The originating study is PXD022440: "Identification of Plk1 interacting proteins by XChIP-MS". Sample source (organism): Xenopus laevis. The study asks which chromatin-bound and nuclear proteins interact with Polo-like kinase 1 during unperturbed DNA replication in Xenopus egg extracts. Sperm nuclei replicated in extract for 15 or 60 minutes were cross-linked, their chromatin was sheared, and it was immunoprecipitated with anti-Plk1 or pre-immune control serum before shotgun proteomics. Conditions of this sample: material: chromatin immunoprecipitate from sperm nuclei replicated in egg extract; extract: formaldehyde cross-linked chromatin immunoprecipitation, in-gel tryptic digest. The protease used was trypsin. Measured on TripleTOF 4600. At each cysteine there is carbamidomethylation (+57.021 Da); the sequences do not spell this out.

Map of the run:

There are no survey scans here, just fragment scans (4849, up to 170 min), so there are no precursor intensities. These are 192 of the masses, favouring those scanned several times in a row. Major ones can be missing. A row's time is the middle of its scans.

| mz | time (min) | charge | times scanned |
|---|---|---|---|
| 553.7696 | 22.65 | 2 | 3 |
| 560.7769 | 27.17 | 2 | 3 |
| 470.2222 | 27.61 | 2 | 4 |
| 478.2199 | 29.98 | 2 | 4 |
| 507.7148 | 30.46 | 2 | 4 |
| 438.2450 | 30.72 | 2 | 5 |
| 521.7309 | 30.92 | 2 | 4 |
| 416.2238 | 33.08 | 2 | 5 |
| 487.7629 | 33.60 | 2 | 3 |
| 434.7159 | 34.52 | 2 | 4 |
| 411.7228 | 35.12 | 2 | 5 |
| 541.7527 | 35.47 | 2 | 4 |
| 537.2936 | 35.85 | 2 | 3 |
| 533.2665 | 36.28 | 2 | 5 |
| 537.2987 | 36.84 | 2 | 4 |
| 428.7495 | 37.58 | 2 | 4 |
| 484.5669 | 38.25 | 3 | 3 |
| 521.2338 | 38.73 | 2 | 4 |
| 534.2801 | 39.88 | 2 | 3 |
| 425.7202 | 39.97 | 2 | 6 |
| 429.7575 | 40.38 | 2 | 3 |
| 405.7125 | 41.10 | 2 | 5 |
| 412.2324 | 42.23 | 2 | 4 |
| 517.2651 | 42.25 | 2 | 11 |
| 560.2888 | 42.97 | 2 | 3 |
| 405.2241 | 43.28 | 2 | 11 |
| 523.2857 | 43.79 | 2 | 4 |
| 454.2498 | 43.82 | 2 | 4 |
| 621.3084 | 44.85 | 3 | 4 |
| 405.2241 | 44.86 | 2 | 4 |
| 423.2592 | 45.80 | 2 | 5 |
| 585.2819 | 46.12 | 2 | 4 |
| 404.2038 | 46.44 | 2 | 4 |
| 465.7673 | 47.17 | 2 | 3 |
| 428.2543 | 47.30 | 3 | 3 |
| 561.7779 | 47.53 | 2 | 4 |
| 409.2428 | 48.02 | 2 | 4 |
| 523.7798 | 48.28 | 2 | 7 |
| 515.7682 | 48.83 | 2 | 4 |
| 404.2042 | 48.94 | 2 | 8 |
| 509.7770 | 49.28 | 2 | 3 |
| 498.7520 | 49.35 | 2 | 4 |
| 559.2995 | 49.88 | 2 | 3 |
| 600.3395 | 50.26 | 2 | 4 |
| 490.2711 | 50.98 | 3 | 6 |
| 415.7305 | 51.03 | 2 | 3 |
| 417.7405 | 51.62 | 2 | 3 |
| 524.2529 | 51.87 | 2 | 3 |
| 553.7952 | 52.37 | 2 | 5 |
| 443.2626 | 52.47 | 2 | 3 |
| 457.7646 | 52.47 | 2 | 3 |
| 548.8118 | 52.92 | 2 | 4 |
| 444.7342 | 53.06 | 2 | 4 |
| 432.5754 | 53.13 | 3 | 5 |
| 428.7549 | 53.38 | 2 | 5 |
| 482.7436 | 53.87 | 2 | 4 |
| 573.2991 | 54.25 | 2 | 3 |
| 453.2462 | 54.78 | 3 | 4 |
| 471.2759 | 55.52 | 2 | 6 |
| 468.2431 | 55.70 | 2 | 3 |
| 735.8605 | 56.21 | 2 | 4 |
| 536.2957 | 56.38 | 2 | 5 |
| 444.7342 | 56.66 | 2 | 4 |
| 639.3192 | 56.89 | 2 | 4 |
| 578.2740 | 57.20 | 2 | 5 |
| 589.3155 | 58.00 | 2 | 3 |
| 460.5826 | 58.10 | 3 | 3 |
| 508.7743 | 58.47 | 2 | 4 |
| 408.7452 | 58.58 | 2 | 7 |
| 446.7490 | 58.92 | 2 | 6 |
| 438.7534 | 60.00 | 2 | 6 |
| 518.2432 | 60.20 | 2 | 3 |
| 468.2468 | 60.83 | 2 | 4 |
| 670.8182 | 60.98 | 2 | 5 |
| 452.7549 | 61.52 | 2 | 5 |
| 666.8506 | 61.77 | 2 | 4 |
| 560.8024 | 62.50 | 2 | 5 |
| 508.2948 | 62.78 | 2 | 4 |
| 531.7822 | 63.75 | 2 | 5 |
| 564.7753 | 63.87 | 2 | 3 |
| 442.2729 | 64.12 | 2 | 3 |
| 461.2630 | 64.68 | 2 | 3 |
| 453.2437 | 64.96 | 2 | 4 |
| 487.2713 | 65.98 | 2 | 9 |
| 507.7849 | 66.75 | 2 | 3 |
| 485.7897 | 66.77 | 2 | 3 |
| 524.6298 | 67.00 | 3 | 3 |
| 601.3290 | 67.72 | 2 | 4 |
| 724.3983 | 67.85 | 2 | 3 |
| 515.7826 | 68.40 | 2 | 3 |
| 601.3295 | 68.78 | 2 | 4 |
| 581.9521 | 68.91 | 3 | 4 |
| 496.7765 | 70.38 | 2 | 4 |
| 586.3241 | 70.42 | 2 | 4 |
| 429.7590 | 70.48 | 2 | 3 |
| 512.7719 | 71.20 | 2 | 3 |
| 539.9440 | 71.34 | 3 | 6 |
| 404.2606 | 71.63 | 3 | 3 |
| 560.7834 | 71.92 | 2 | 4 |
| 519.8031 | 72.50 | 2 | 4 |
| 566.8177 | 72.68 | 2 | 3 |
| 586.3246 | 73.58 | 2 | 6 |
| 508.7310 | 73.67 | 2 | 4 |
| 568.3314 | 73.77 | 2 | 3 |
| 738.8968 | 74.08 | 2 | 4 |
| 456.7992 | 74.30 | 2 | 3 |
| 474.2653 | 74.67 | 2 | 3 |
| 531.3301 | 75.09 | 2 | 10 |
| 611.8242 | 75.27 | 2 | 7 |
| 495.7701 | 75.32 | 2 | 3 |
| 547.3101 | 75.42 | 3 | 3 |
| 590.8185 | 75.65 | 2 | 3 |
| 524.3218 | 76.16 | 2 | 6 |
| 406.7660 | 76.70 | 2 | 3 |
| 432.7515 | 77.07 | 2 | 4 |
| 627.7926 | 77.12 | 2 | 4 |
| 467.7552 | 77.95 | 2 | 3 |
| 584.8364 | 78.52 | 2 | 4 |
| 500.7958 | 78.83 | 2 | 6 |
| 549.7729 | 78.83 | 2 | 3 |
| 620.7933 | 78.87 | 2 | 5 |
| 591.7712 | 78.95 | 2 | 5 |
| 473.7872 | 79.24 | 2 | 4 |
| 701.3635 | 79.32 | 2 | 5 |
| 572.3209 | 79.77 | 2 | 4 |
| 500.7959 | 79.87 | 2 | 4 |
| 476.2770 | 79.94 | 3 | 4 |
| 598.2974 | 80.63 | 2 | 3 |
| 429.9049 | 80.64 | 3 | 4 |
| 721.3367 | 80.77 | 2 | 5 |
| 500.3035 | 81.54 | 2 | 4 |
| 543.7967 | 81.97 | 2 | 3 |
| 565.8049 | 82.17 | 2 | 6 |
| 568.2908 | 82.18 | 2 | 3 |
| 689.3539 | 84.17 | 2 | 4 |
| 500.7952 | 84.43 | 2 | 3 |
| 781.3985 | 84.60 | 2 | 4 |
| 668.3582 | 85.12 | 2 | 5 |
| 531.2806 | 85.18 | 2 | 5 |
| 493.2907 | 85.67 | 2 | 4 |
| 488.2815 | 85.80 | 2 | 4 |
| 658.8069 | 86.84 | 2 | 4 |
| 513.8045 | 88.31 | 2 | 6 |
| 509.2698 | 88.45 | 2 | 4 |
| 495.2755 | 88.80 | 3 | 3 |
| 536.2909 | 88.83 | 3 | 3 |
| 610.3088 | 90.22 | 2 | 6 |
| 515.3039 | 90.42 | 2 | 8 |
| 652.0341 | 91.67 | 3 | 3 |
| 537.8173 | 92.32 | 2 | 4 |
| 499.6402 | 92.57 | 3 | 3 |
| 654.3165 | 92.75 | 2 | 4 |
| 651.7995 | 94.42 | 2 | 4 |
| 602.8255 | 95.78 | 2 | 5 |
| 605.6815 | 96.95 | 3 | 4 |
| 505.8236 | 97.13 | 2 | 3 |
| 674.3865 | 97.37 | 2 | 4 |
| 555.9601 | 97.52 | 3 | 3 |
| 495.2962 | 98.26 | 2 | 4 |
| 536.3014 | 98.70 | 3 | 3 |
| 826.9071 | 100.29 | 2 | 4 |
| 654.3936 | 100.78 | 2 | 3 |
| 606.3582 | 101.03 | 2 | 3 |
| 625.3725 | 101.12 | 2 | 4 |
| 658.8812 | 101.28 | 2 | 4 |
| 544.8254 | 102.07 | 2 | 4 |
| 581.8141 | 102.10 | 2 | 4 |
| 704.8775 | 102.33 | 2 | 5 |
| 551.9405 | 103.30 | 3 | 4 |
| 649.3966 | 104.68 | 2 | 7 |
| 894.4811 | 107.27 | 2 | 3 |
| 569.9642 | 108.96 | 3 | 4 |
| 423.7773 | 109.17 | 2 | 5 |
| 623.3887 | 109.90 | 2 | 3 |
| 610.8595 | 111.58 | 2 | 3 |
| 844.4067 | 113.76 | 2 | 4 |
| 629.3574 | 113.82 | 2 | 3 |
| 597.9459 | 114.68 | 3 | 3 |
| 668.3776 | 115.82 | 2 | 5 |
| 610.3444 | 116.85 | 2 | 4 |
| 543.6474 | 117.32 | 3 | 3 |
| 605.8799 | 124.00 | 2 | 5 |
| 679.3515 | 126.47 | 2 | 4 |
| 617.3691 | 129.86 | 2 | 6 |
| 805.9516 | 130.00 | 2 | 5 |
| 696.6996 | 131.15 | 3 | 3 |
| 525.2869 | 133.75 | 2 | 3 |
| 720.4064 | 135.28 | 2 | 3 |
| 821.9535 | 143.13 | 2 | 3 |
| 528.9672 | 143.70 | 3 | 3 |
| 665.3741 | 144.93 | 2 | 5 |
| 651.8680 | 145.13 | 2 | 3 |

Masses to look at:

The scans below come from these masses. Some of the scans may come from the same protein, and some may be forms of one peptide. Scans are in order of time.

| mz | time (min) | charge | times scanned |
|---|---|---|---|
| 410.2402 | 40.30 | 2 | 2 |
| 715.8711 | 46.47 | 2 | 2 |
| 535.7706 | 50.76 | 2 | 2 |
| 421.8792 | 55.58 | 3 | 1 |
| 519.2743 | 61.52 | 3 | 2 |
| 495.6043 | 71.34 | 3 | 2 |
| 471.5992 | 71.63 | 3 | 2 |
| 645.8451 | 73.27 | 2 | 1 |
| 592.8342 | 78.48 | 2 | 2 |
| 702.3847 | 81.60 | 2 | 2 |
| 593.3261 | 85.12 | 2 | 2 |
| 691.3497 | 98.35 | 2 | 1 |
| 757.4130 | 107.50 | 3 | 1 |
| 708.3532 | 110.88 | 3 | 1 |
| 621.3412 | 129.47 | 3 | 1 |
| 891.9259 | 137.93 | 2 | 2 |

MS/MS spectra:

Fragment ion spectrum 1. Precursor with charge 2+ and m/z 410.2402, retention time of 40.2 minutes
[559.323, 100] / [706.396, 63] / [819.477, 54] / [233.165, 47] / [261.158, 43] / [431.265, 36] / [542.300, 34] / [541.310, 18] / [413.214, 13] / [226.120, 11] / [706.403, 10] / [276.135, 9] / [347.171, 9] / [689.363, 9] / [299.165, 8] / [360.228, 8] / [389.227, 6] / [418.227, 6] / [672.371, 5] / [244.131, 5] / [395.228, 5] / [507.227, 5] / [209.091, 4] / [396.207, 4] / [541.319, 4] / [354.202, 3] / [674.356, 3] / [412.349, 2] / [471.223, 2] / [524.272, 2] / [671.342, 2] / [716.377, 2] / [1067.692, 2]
Putative peptide: LFQAVNK
P(correct): 99%
Identified fragments:
y3: 360.228
y4: 431.265
y6: 706.396
b2: 261.158
b3: 389.227
b5: 559.323
y2-NH3: 244.131
y6-NH3: 689.363
b5-H2O: 541.310
b5-NH3: 542.300
a2: 233.165
parent: 819.477
int(FQ): 276.135
int(QAVN): 413.214

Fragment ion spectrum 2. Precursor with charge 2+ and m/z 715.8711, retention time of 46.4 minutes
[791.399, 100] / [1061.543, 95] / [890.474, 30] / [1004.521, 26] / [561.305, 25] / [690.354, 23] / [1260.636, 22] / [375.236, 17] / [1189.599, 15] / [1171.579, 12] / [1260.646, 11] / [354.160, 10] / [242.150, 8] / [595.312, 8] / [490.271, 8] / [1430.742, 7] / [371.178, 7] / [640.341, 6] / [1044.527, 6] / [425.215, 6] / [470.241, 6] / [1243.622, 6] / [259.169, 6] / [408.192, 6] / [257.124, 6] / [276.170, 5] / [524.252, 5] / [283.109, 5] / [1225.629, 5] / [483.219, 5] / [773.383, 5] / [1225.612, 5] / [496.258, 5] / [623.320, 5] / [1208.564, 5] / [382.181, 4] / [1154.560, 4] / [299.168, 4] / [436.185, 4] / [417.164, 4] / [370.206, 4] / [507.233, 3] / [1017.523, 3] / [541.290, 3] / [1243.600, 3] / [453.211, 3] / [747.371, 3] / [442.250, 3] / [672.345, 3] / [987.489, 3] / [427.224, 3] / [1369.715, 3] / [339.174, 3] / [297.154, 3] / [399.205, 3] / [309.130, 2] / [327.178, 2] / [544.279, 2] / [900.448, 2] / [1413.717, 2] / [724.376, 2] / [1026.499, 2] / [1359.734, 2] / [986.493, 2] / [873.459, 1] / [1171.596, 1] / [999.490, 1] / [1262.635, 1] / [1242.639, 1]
Putative peptide: AVAQGNVTEADVTR
P(correct): 99%
Identified fragments:
y2: 276.170
y3: 375.236
y4: 490.271
y5: 561.305
y6: 690.354
y7: 791.399
y8: 890.474
y9: 1004.521
y10: 1061.543
y11: 1189.599
y11 2+: 595.312
y12: 1260.636
b3: 242.150
b4: 370.206
b5: 427.224
b6: 541.290
b7: 640.341
y5-NH3: 544.279
y6-H2O: 672.345
y7-H2O: 773.383
y8-NH3: 873.459
y9-H2O: 986.493
y9-NH3: 987.489
y10-NH3: 1044.527
y11-H2O: 1171.579
y12-H2O: 1242.639
y12-NH3: 1243.600
b6-NH3: 524.252
b7-NH3: 623.320
b8-NH3: 724.376
parent: 1430.742
int(QGNV): 399.205
int(TEAD): 417.164

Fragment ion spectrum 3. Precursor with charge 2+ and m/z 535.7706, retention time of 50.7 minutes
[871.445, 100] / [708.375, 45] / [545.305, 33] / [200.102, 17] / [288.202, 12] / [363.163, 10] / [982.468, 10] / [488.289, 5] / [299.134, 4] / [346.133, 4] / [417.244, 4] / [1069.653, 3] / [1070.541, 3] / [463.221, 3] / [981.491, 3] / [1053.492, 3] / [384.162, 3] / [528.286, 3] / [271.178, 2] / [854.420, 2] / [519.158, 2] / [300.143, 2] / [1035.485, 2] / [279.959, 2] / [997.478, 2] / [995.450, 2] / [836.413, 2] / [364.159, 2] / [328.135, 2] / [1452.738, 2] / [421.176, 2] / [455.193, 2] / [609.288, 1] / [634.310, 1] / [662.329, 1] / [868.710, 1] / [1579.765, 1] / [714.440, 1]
Putative peptide: AQYYGAEIR
P(correct): 99%
Identified fragments:
y2: 288.202
y3: 417.244
y4: 488.289
y5: 545.305
y6: 708.375
y7: 871.445
b2: 200.102
b3: 363.163
y2-NH3: 271.178
y5-NH3: 528.286
y7-NH3: 854.420
y8-H2O: 981.491
y8-NH3: 982.468
b3-NH3: 346.133
int(QYY): 455.193

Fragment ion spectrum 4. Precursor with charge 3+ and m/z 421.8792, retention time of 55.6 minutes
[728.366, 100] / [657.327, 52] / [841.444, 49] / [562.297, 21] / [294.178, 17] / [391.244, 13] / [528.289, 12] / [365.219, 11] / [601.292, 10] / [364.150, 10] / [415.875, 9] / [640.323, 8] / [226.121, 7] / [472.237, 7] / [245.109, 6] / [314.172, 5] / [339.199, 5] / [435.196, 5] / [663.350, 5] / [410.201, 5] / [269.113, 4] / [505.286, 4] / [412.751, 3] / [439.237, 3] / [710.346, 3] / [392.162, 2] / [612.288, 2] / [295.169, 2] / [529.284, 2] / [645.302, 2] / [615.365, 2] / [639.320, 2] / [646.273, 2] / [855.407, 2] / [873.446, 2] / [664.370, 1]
Putative peptide: DKLDETGNPFK
P(correct): 99%
Identified fragments:
y2: 294.178
y4: 505.286
y5: 562.297
y6: 663.350
b4: 472.237
b5: 601.292
b2-H2O: 226.121
b3-H2O: 339.199
parent-H2O 3+: 415.875

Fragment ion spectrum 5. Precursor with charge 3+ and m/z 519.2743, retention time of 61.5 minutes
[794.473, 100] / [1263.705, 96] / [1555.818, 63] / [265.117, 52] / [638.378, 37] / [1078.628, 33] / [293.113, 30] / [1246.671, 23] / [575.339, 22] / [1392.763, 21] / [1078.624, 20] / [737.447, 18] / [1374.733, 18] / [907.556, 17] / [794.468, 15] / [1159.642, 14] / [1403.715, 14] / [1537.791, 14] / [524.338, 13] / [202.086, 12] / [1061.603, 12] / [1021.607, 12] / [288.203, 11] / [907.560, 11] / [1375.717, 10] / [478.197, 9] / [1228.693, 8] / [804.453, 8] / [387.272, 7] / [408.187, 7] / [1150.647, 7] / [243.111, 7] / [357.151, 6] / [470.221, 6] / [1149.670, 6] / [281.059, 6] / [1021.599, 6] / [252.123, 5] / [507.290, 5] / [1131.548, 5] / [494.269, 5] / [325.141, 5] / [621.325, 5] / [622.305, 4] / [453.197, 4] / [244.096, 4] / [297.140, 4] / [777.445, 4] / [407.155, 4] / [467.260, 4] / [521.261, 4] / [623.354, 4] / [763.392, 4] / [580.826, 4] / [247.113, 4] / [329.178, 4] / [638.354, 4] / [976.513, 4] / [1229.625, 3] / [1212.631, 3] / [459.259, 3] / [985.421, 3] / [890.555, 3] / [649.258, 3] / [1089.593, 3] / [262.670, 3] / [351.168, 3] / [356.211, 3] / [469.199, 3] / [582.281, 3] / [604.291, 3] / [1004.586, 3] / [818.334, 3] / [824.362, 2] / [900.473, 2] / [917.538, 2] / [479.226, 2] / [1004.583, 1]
Putative peptide: YENAGNLGVNHVLR
P(correct): 99%
Identified fragments:
y2: 288.203
y3: 387.272
y4: 524.338
y4 2+: 262.670
y5: 638.378
y6: 737.447
y7: 794.468
y8: 907.556
y9: 1021.599
y10: 1078.624
y11: 1149.670
y11 2+: 575.339
y12: 1263.705
y13: 1392.763
b2: 293.113
b3: 407.155
b4: 478.197
b6: 649.258
y7-NH3: 777.445
y9-NH3: 1004.583
y10-NH3: 1061.603
y12-NH3: 1246.671
y13-H2O: 1374.733
y13-NH3: 1375.717
a2: 265.117
parent: 1555.818
int(NAG): 243.111
int(EN): 244.096
int(NAGN): 357.151

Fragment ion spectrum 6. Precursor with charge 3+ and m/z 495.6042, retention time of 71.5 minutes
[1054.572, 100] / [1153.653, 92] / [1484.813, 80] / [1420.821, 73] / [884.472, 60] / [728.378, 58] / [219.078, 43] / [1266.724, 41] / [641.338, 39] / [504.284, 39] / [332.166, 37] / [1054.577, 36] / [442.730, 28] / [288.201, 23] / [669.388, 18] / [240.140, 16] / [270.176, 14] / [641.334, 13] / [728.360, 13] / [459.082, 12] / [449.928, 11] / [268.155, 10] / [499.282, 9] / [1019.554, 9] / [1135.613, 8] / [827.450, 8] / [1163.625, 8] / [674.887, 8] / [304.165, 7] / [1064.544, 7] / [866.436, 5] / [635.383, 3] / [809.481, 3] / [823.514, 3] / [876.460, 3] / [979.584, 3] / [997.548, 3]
Putative peptide: M[Oxidation]ALVGLGVSHSELR
P(correct): 99%
Identified fragments:
y2: 288.201
y4: 504.284
y5: 641.338
y6: 728.360
y7: 827.450
y8: 884.472
y8 2+: 442.730
y9: 997.548
y9 2+: 499.282
y10: 1054.572
y11: 1153.653
y12: 1266.724
y13 2+: 669.388
b2: 219.078
b3: 332.166
y8-H2O: 866.436
y11-H2O: 1135.613
a3: 304.165

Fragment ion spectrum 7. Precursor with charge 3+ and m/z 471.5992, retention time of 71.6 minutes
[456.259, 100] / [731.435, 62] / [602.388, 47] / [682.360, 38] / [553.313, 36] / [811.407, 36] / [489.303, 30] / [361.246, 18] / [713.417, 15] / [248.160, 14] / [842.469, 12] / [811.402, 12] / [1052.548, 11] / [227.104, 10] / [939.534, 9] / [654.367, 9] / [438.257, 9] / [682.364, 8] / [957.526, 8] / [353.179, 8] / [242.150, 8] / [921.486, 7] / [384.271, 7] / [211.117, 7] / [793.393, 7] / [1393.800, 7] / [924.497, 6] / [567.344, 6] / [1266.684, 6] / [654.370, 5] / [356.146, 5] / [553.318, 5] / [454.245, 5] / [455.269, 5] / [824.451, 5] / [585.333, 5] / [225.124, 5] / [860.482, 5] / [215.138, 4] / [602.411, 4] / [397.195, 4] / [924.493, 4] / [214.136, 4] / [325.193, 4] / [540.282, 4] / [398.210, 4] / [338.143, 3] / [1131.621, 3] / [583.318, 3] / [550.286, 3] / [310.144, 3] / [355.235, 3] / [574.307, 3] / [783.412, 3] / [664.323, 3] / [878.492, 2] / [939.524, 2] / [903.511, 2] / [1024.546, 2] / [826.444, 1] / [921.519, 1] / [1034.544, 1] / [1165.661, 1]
Putative peptide: ARLDPEELQITK
P(correct): 99%
Identified fragments:
y2: 248.160
y3: 361.246
y4: 489.303
y5: 602.388
y6: 731.435
y7: 860.482
y8: 957.526
b4: 456.259
b5: 553.313
b6: 682.360
b7: 811.402
b8: 924.493
b9: 1052.548
b10 2+: 583.318
b11: 1266.684
y6-H2O: 713.417
y7-H2O: 842.469
y8-H2O: 939.524
b2-NH3: 211.117
b4-H2O: 438.257
b7-H2O: 793.393
b7-H2O 2+: 397.195
b9-H2O: 1034.544
b10-H2O 2+: 574.307
a9: 1024.546
int(PE): 227.104
int(LQ): 242.150
int(LQI): 355.235
int(PEE): 356.146

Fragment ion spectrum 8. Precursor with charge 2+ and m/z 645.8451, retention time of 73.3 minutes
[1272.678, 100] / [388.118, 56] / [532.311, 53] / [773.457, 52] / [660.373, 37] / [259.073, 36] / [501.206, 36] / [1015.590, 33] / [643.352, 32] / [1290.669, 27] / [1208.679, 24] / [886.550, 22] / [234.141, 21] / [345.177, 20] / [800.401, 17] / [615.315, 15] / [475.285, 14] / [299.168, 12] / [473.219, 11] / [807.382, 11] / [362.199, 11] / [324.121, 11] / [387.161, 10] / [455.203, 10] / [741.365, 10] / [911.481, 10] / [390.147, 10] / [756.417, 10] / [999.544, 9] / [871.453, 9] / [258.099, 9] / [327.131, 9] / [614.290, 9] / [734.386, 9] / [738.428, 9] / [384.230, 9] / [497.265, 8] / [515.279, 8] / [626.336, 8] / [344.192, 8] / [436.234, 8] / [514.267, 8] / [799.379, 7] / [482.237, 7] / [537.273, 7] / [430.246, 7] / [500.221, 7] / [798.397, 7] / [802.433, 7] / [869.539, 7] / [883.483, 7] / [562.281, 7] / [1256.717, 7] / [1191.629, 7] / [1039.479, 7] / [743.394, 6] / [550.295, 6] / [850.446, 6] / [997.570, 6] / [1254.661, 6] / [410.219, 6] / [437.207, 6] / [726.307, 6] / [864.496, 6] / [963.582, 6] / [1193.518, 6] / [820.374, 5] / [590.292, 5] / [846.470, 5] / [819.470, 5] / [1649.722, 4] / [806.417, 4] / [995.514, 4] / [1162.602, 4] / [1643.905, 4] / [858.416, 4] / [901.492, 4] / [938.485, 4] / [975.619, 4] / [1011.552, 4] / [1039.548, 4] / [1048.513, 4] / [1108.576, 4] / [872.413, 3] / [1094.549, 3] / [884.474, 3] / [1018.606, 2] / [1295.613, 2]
Putative peptide: QM[Oxidation]ELLQGLQSK
P(correct): 99%
Identified fragments:
y2: 234.141
y3: 362.199
y4: 475.285
y5: 532.311
y6: 660.373
y7: 773.457
y8: 886.550
y9: 1015.590
y10: 1162.602
y3-H2O: 344.192
y3-NH3: 345.177
y5-NH3: 515.279
y6-NH3: 643.352
y7-NH3: 756.417
y9-H2O: 997.570
b2-NH3: 259.073
b3-NH3: 388.118
b4-H2O: 500.221
b4-NH3: 501.206
b5-NH3: 614.290
b6-H2O: 741.365
b7-H2O: 798.397
b7-NH3: 799.379
b8-H2O: 911.481
parent: 1290.669

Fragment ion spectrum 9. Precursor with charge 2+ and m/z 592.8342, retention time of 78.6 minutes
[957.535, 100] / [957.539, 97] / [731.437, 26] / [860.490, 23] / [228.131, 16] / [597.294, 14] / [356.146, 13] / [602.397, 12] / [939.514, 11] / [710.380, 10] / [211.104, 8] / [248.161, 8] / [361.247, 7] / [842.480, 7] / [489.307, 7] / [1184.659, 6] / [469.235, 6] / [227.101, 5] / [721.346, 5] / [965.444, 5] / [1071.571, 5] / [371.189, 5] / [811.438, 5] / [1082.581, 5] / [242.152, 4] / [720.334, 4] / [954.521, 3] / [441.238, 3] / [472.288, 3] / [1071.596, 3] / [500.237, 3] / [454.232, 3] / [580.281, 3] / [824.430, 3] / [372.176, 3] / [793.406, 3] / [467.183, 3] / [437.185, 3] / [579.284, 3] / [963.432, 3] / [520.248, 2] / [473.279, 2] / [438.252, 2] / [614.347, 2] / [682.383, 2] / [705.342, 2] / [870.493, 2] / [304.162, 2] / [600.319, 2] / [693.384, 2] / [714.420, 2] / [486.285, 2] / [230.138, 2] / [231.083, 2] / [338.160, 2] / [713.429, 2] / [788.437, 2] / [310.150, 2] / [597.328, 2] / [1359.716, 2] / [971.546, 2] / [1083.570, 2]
Putative peptide: LNPEELQITK
P(correct): 99%
Identified fragments:
y2: 248.161
y3: 361.247
y4: 489.307
y5: 602.397
y6: 731.437
y7: 860.490
y8: 957.535
y9: 1071.571
b2: 228.131
b4: 454.232
b7: 824.430
y4-NH3: 472.288
y6-H2O: 713.429
y6-NH3: 714.420
y7-H2O: 842.480
y8-H2O: 939.514
b2-NH3: 211.104
parent: 1184.659
int(LQ): 242.152
int(PEE): 356.146
int(PEEL): 469.235
int(EELQ): 500.237
int(PEELQ): 597.294
int(PEELQI): 710.380

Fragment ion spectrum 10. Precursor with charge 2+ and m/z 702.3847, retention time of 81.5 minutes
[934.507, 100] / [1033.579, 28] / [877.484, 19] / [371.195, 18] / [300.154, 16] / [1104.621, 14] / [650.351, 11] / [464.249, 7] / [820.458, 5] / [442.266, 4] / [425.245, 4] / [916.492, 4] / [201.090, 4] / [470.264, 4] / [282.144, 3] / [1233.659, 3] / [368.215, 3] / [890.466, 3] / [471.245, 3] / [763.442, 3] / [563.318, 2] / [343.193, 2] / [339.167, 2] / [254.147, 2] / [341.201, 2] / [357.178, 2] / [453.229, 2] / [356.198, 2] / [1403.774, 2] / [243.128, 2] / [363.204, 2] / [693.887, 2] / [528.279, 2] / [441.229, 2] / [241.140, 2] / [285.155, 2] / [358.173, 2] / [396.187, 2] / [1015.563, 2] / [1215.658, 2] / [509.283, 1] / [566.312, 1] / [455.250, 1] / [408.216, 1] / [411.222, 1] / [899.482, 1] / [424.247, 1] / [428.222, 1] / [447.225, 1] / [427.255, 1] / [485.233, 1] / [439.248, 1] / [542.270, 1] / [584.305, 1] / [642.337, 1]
Putative peptide: GIEAVGGGLSVTSTR
P(correct): 99%
Identified fragments:
y3: 363.204
y4: 464.249
y5: 563.318
y6: 650.351
y7: 763.442
y8: 820.458
y9: 877.484
y9 2+: 439.248
y10: 934.507
y11: 1033.579
y12: 1104.621
y13: 1233.659
b3: 300.154
b4: 371.195
b5: 470.264
b7: 584.305
y4-NH3: 447.225
y10-H2O: 916.492
y11-H2O: 1015.563
y13-H2O: 1215.658
b3-H2O: 282.144
b6-H2O: 509.283
int(EA): 201.090
int(EAVG): 357.178

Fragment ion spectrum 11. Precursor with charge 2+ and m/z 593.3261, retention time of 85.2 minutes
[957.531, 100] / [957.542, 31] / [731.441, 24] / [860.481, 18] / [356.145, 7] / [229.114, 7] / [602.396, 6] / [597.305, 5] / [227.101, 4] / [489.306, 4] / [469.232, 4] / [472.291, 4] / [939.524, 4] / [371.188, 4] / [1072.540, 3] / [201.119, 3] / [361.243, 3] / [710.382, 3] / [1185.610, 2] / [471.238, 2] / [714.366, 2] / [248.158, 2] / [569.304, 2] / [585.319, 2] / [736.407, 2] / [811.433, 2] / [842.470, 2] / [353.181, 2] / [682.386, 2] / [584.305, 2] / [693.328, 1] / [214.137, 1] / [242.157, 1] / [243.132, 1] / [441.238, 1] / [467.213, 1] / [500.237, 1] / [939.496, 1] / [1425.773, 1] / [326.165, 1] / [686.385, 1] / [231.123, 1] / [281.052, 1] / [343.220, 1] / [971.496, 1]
Compared with scan 7, this peptide measures about 227.14 Da lighter. Shared peaks include scan 7's y2, y3, y4, y5, y6, y7 and y8. Shifted by that mass: that scan's b4 to 229.114 (b2 here), b5 to 326.165 (b3 here).
Putative peptide: LDPEELQITK
P(correct): 99%
Identified fragments:
y2: 248.158
y3: 361.243
y4: 489.306
y5: 602.396
y6: 731.441
y7: 860.481
y8: 957.531
y9: 1072.540
b2: 229.114
b3: 326.165
y7-H2O: 842.470
y8-H2O: 939.524
int(PE): 227.101
int(EL): 243.132
int(PEE): 356.145
int(PEEL): 469.232
int(EELQ): 500.237

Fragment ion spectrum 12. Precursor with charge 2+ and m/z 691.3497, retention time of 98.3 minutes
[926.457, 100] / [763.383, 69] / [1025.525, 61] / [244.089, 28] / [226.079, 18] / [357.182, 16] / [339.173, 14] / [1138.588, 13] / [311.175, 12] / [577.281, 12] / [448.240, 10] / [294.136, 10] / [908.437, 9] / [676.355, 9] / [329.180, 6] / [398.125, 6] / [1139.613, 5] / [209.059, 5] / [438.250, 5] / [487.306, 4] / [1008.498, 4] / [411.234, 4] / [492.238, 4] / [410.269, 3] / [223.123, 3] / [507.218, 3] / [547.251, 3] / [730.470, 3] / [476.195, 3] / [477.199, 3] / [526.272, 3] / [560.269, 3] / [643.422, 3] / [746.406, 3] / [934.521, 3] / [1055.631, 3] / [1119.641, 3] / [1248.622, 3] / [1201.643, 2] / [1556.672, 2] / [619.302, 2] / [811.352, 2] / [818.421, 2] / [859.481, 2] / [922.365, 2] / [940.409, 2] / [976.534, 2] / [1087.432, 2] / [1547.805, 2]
Putative peptide: ENIVYSVECLR
P(correct): 99%
Identified fragments:
y3: 448.240
y4: 577.281
y5: 676.355
y6: 763.383
y7: 926.457
y8: 1025.525
y9: 1138.588
b2: 244.089
b3: 357.182
b5: 619.302
y7-H2O: 908.437
y8-NH3: 1008.498
b2-H2O: 226.079
b3-H2O: 339.173
a3: 329.180

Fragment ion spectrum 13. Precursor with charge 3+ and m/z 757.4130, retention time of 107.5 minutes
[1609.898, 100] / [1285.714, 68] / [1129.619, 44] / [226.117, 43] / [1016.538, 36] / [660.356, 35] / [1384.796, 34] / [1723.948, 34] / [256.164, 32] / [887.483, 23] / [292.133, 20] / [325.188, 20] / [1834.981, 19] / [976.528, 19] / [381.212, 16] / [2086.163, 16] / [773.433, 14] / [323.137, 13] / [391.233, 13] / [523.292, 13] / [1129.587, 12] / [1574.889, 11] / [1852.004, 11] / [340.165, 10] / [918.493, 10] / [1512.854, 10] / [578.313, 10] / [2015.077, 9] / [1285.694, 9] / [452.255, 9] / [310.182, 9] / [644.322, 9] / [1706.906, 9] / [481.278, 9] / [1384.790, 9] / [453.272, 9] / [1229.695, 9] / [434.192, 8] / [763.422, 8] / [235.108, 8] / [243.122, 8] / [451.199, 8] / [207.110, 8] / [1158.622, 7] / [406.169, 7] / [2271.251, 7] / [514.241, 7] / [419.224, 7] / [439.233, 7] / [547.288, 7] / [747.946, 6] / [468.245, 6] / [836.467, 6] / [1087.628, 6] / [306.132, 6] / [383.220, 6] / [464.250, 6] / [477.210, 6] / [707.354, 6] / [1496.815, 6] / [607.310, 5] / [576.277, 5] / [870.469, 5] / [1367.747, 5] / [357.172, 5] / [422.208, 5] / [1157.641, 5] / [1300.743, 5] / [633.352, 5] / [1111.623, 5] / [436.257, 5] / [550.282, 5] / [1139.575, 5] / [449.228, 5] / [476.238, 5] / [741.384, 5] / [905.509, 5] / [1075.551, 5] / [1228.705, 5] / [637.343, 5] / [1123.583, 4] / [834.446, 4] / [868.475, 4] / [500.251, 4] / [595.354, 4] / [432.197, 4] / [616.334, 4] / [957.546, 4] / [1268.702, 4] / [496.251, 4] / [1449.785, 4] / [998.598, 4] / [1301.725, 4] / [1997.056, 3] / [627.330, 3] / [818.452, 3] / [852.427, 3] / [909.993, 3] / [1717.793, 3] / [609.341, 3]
Putative peptide: ALAYQNPQVGVLENLHAAAYK
P(correct): 99%
Identified fragments:
y2: 310.182
y3: 381.212
y4: 452.255
y5: 523.292
y6: 660.356
y7: 773.433
y8: 887.483
y9: 1016.538
y10: 1129.587
y12: 1285.694
y13: 1384.790
y14: 1512.854
y15: 1609.898
y16: 1723.948
y17: 1852.004
y18: 2015.077
b3: 256.164
b4: 419.224
b5: 547.288
b17 2+: 909.993
y8-NH3: 870.469
y9-NH3 2+: 500.251
y13-NH3: 1367.747
y16-NH3: 1706.906
y17-NH3: 1834.981
y18-H2O: 1997.056
b6-NH3: 644.322
b11-H2O: 1123.583
int(PQV): 325.188
int(QNP): 340.165
int(NPQV): 439.233
int(AYQN): 477.210
int(PQVGV): 481.278

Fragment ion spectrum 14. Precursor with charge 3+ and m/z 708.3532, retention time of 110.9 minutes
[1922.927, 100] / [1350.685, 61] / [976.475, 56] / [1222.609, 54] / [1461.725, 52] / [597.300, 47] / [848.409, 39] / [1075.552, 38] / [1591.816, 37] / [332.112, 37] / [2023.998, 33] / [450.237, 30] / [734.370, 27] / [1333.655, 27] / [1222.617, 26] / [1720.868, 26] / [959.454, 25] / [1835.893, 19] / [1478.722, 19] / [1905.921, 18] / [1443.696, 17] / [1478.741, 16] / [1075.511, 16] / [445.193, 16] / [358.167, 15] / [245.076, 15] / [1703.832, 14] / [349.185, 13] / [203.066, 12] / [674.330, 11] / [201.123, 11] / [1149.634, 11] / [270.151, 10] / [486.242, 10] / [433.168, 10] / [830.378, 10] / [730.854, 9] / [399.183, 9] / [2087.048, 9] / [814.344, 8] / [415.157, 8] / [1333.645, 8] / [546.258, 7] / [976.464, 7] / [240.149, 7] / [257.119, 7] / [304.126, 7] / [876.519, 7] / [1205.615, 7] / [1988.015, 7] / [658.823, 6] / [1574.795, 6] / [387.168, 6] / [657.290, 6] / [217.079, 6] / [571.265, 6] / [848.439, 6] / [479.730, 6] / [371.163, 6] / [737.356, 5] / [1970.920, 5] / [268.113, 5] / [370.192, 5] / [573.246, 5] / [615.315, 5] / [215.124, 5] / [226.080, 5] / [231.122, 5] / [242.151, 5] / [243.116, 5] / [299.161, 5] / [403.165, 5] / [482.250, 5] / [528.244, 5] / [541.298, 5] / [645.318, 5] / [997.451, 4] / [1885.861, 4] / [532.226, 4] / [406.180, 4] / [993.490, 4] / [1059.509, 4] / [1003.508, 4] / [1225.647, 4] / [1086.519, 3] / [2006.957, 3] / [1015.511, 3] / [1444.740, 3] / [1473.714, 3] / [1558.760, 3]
Putative peptide: VTSDELQQFVQNHFTSSR
P(correct): 99%
Identified fragments:
y3: 349.185
y4: 450.237
y5: 597.300
y5 2+: 299.161
y6: 734.370
y7: 848.409
y8: 976.464
y9: 1075.511
y10: 1222.609
y11: 1350.685
y12: 1478.722
y13: 1591.816
y14: 1720.868
y15: 1835.893
y16: 1922.927
y17: 2023.998
b2: 201.123
b5: 532.226
b6: 645.318
y7-H2O: 830.378
y8-NH3: 959.454
y8-H2O 2+: 479.730
y11-NH3: 1333.645
y12-NH3: 1461.725
y12-H2O 2+: 730.854
y13-NH3: 1574.795
y14-NH3: 1703.832
y16-NH3: 1905.921
y17-NH3: 2006.957
b3-H2O: 270.151
int(SDE): 332.112
int(DEL): 358.167
int(NHF): 399.183

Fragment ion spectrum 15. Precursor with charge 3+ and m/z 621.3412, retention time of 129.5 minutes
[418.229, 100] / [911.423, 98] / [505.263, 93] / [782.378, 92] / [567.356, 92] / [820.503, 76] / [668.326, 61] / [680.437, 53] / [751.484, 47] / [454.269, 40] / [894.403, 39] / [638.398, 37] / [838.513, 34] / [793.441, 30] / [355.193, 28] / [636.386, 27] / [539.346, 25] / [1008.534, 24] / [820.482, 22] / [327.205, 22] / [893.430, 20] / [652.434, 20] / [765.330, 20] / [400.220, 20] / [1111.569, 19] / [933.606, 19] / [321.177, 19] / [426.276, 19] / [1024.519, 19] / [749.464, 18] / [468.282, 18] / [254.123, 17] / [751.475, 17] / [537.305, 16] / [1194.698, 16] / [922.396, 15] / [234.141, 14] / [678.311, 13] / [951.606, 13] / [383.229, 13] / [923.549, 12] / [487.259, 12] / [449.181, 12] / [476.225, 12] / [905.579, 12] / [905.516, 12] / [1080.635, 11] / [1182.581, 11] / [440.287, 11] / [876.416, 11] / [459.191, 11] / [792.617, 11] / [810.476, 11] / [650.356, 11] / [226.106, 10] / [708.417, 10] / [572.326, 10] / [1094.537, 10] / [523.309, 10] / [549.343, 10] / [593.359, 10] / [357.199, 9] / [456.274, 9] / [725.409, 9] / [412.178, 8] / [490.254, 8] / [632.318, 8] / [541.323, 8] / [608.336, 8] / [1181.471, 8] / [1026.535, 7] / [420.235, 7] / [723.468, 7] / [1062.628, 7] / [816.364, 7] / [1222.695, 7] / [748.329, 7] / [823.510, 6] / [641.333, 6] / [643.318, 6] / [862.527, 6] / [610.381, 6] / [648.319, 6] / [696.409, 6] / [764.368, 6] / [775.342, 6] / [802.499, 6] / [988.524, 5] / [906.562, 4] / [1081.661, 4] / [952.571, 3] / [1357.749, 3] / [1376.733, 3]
Putative peptide: LPSGLVIASIENYSPSSK
P(correct): 99%
Identified fragments:
y2: 234.141
y3: 321.177
y4: 418.229
y5: 505.263
y6: 668.326
y7: 782.378
y8: 911.423
y11: 1182.581
y12 2+: 648.319
b4: 355.193
b5: 468.282
b6: 567.356
b7: 680.437
b8: 751.475
b9: 838.513
b10: 951.606
b11: 1080.635
b13: 1357.749
y4-H2O: 400.220
y5-H2O: 487.259
y7-H2O: 764.368
y7-NH3: 765.330
y13-H2O: 1376.733
b6-H2O: 549.343
b9-H2O: 820.503
b11-H2O: 1062.628
a4: 327.205
a5: 440.287
int(PSGLV): 454.269

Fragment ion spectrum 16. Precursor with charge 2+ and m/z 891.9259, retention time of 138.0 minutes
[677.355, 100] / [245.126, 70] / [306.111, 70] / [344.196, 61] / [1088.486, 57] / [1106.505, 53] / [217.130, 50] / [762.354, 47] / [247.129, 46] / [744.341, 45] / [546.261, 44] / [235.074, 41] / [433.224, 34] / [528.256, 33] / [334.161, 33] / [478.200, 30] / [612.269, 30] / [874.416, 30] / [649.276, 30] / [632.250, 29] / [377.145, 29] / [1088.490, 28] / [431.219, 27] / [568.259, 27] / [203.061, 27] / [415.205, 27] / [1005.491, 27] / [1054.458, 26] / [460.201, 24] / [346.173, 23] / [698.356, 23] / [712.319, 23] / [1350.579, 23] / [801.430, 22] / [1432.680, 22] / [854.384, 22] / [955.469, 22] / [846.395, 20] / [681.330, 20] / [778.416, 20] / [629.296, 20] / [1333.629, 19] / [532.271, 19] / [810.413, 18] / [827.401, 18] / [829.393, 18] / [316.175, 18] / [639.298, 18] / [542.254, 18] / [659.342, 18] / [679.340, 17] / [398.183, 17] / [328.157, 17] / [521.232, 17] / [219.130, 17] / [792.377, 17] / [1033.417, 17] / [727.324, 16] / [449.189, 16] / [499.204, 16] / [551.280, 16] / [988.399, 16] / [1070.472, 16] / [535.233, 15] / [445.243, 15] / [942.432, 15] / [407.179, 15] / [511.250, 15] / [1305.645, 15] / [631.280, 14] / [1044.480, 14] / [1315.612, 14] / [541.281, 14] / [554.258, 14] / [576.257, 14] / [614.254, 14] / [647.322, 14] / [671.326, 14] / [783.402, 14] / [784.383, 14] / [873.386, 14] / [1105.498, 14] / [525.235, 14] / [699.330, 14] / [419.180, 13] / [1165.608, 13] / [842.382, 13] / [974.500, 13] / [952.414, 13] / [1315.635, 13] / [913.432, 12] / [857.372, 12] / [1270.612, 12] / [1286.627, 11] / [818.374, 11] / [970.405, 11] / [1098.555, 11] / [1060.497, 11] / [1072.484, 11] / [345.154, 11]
Putative peptide: SM[Oxidation]AATGNLENTPFVSDL
P(correct): 99%
Identified fragments:
y2: 247.129
y3: 334.161
y4: 433.224
y6: 677.355
y12: 1305.645
b2: 235.074
b3: 306.111
b4: 377.145
b5: 478.200
b8: 762.354
b13: 1350.579
y6-H2O: 659.342
y8-H2O: 874.416
b8-H2O: 744.341
b9-H2O: 873.386
b10-NH3: 988.399
b11-H2O: 1088.486
int(PFV): 344.196
int(TPFV): 445.243

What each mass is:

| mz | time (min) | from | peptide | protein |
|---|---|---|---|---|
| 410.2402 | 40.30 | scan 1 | LFQAVNK | uqcrc2.L |
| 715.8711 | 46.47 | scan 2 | AVAQGNVTEADVTR | uqcrc2.L |
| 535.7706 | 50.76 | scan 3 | AQYYGAEIR | a variant or close relative of uqcrc2.L |
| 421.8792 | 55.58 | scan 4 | DKLDETGNPFK | top2a.L |
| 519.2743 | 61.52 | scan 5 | YENAGNLGVNHVLR | uqcrc2.L |
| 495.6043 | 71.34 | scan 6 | M[Oxidation]ALVGLGVSHSELR | a variant or close relative of uqcrc2.L |
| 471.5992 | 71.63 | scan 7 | ARLDPEELQITK | uqcrc2.L |
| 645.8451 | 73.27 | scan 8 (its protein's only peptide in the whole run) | QM[Oxidation]ELLQGLQSK | mrps2.L (rests on one peptide) |
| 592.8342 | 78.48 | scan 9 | LNPEELQITK | a variant or close relative of uqcrc2.L |
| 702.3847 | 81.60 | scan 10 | GIEAVGGGLSVTSTR | uqcrc2.L |
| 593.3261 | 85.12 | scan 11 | LDPEELQITK | uqcrc2.L |
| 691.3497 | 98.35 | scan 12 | ENIVYSVECLR | uqcrc2.L |
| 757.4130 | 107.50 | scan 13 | ALAYQNPQVGVLENLHAAAYK | uqcrc2.L |
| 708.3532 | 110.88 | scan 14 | VTSDELQQFVQNHFTSSR | uqcrc2.L |
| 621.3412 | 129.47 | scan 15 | LPSGLVIASIENYSPSSK | a variant or close relative of uqcrc2.L |
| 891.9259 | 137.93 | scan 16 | SM[Oxidation]AATGNLENTPFVSDL | uqcrc2.L |

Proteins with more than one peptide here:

- Scans 1, 2, 3, 5, 6, 7, 9, 10, 11, 12, 13, 14, 15 and 16: 14 peptides of Cytochrome b-c1 complex subunit 2, mitochondrial (uqcrc2.L, Q6DE33) or of its close relatives.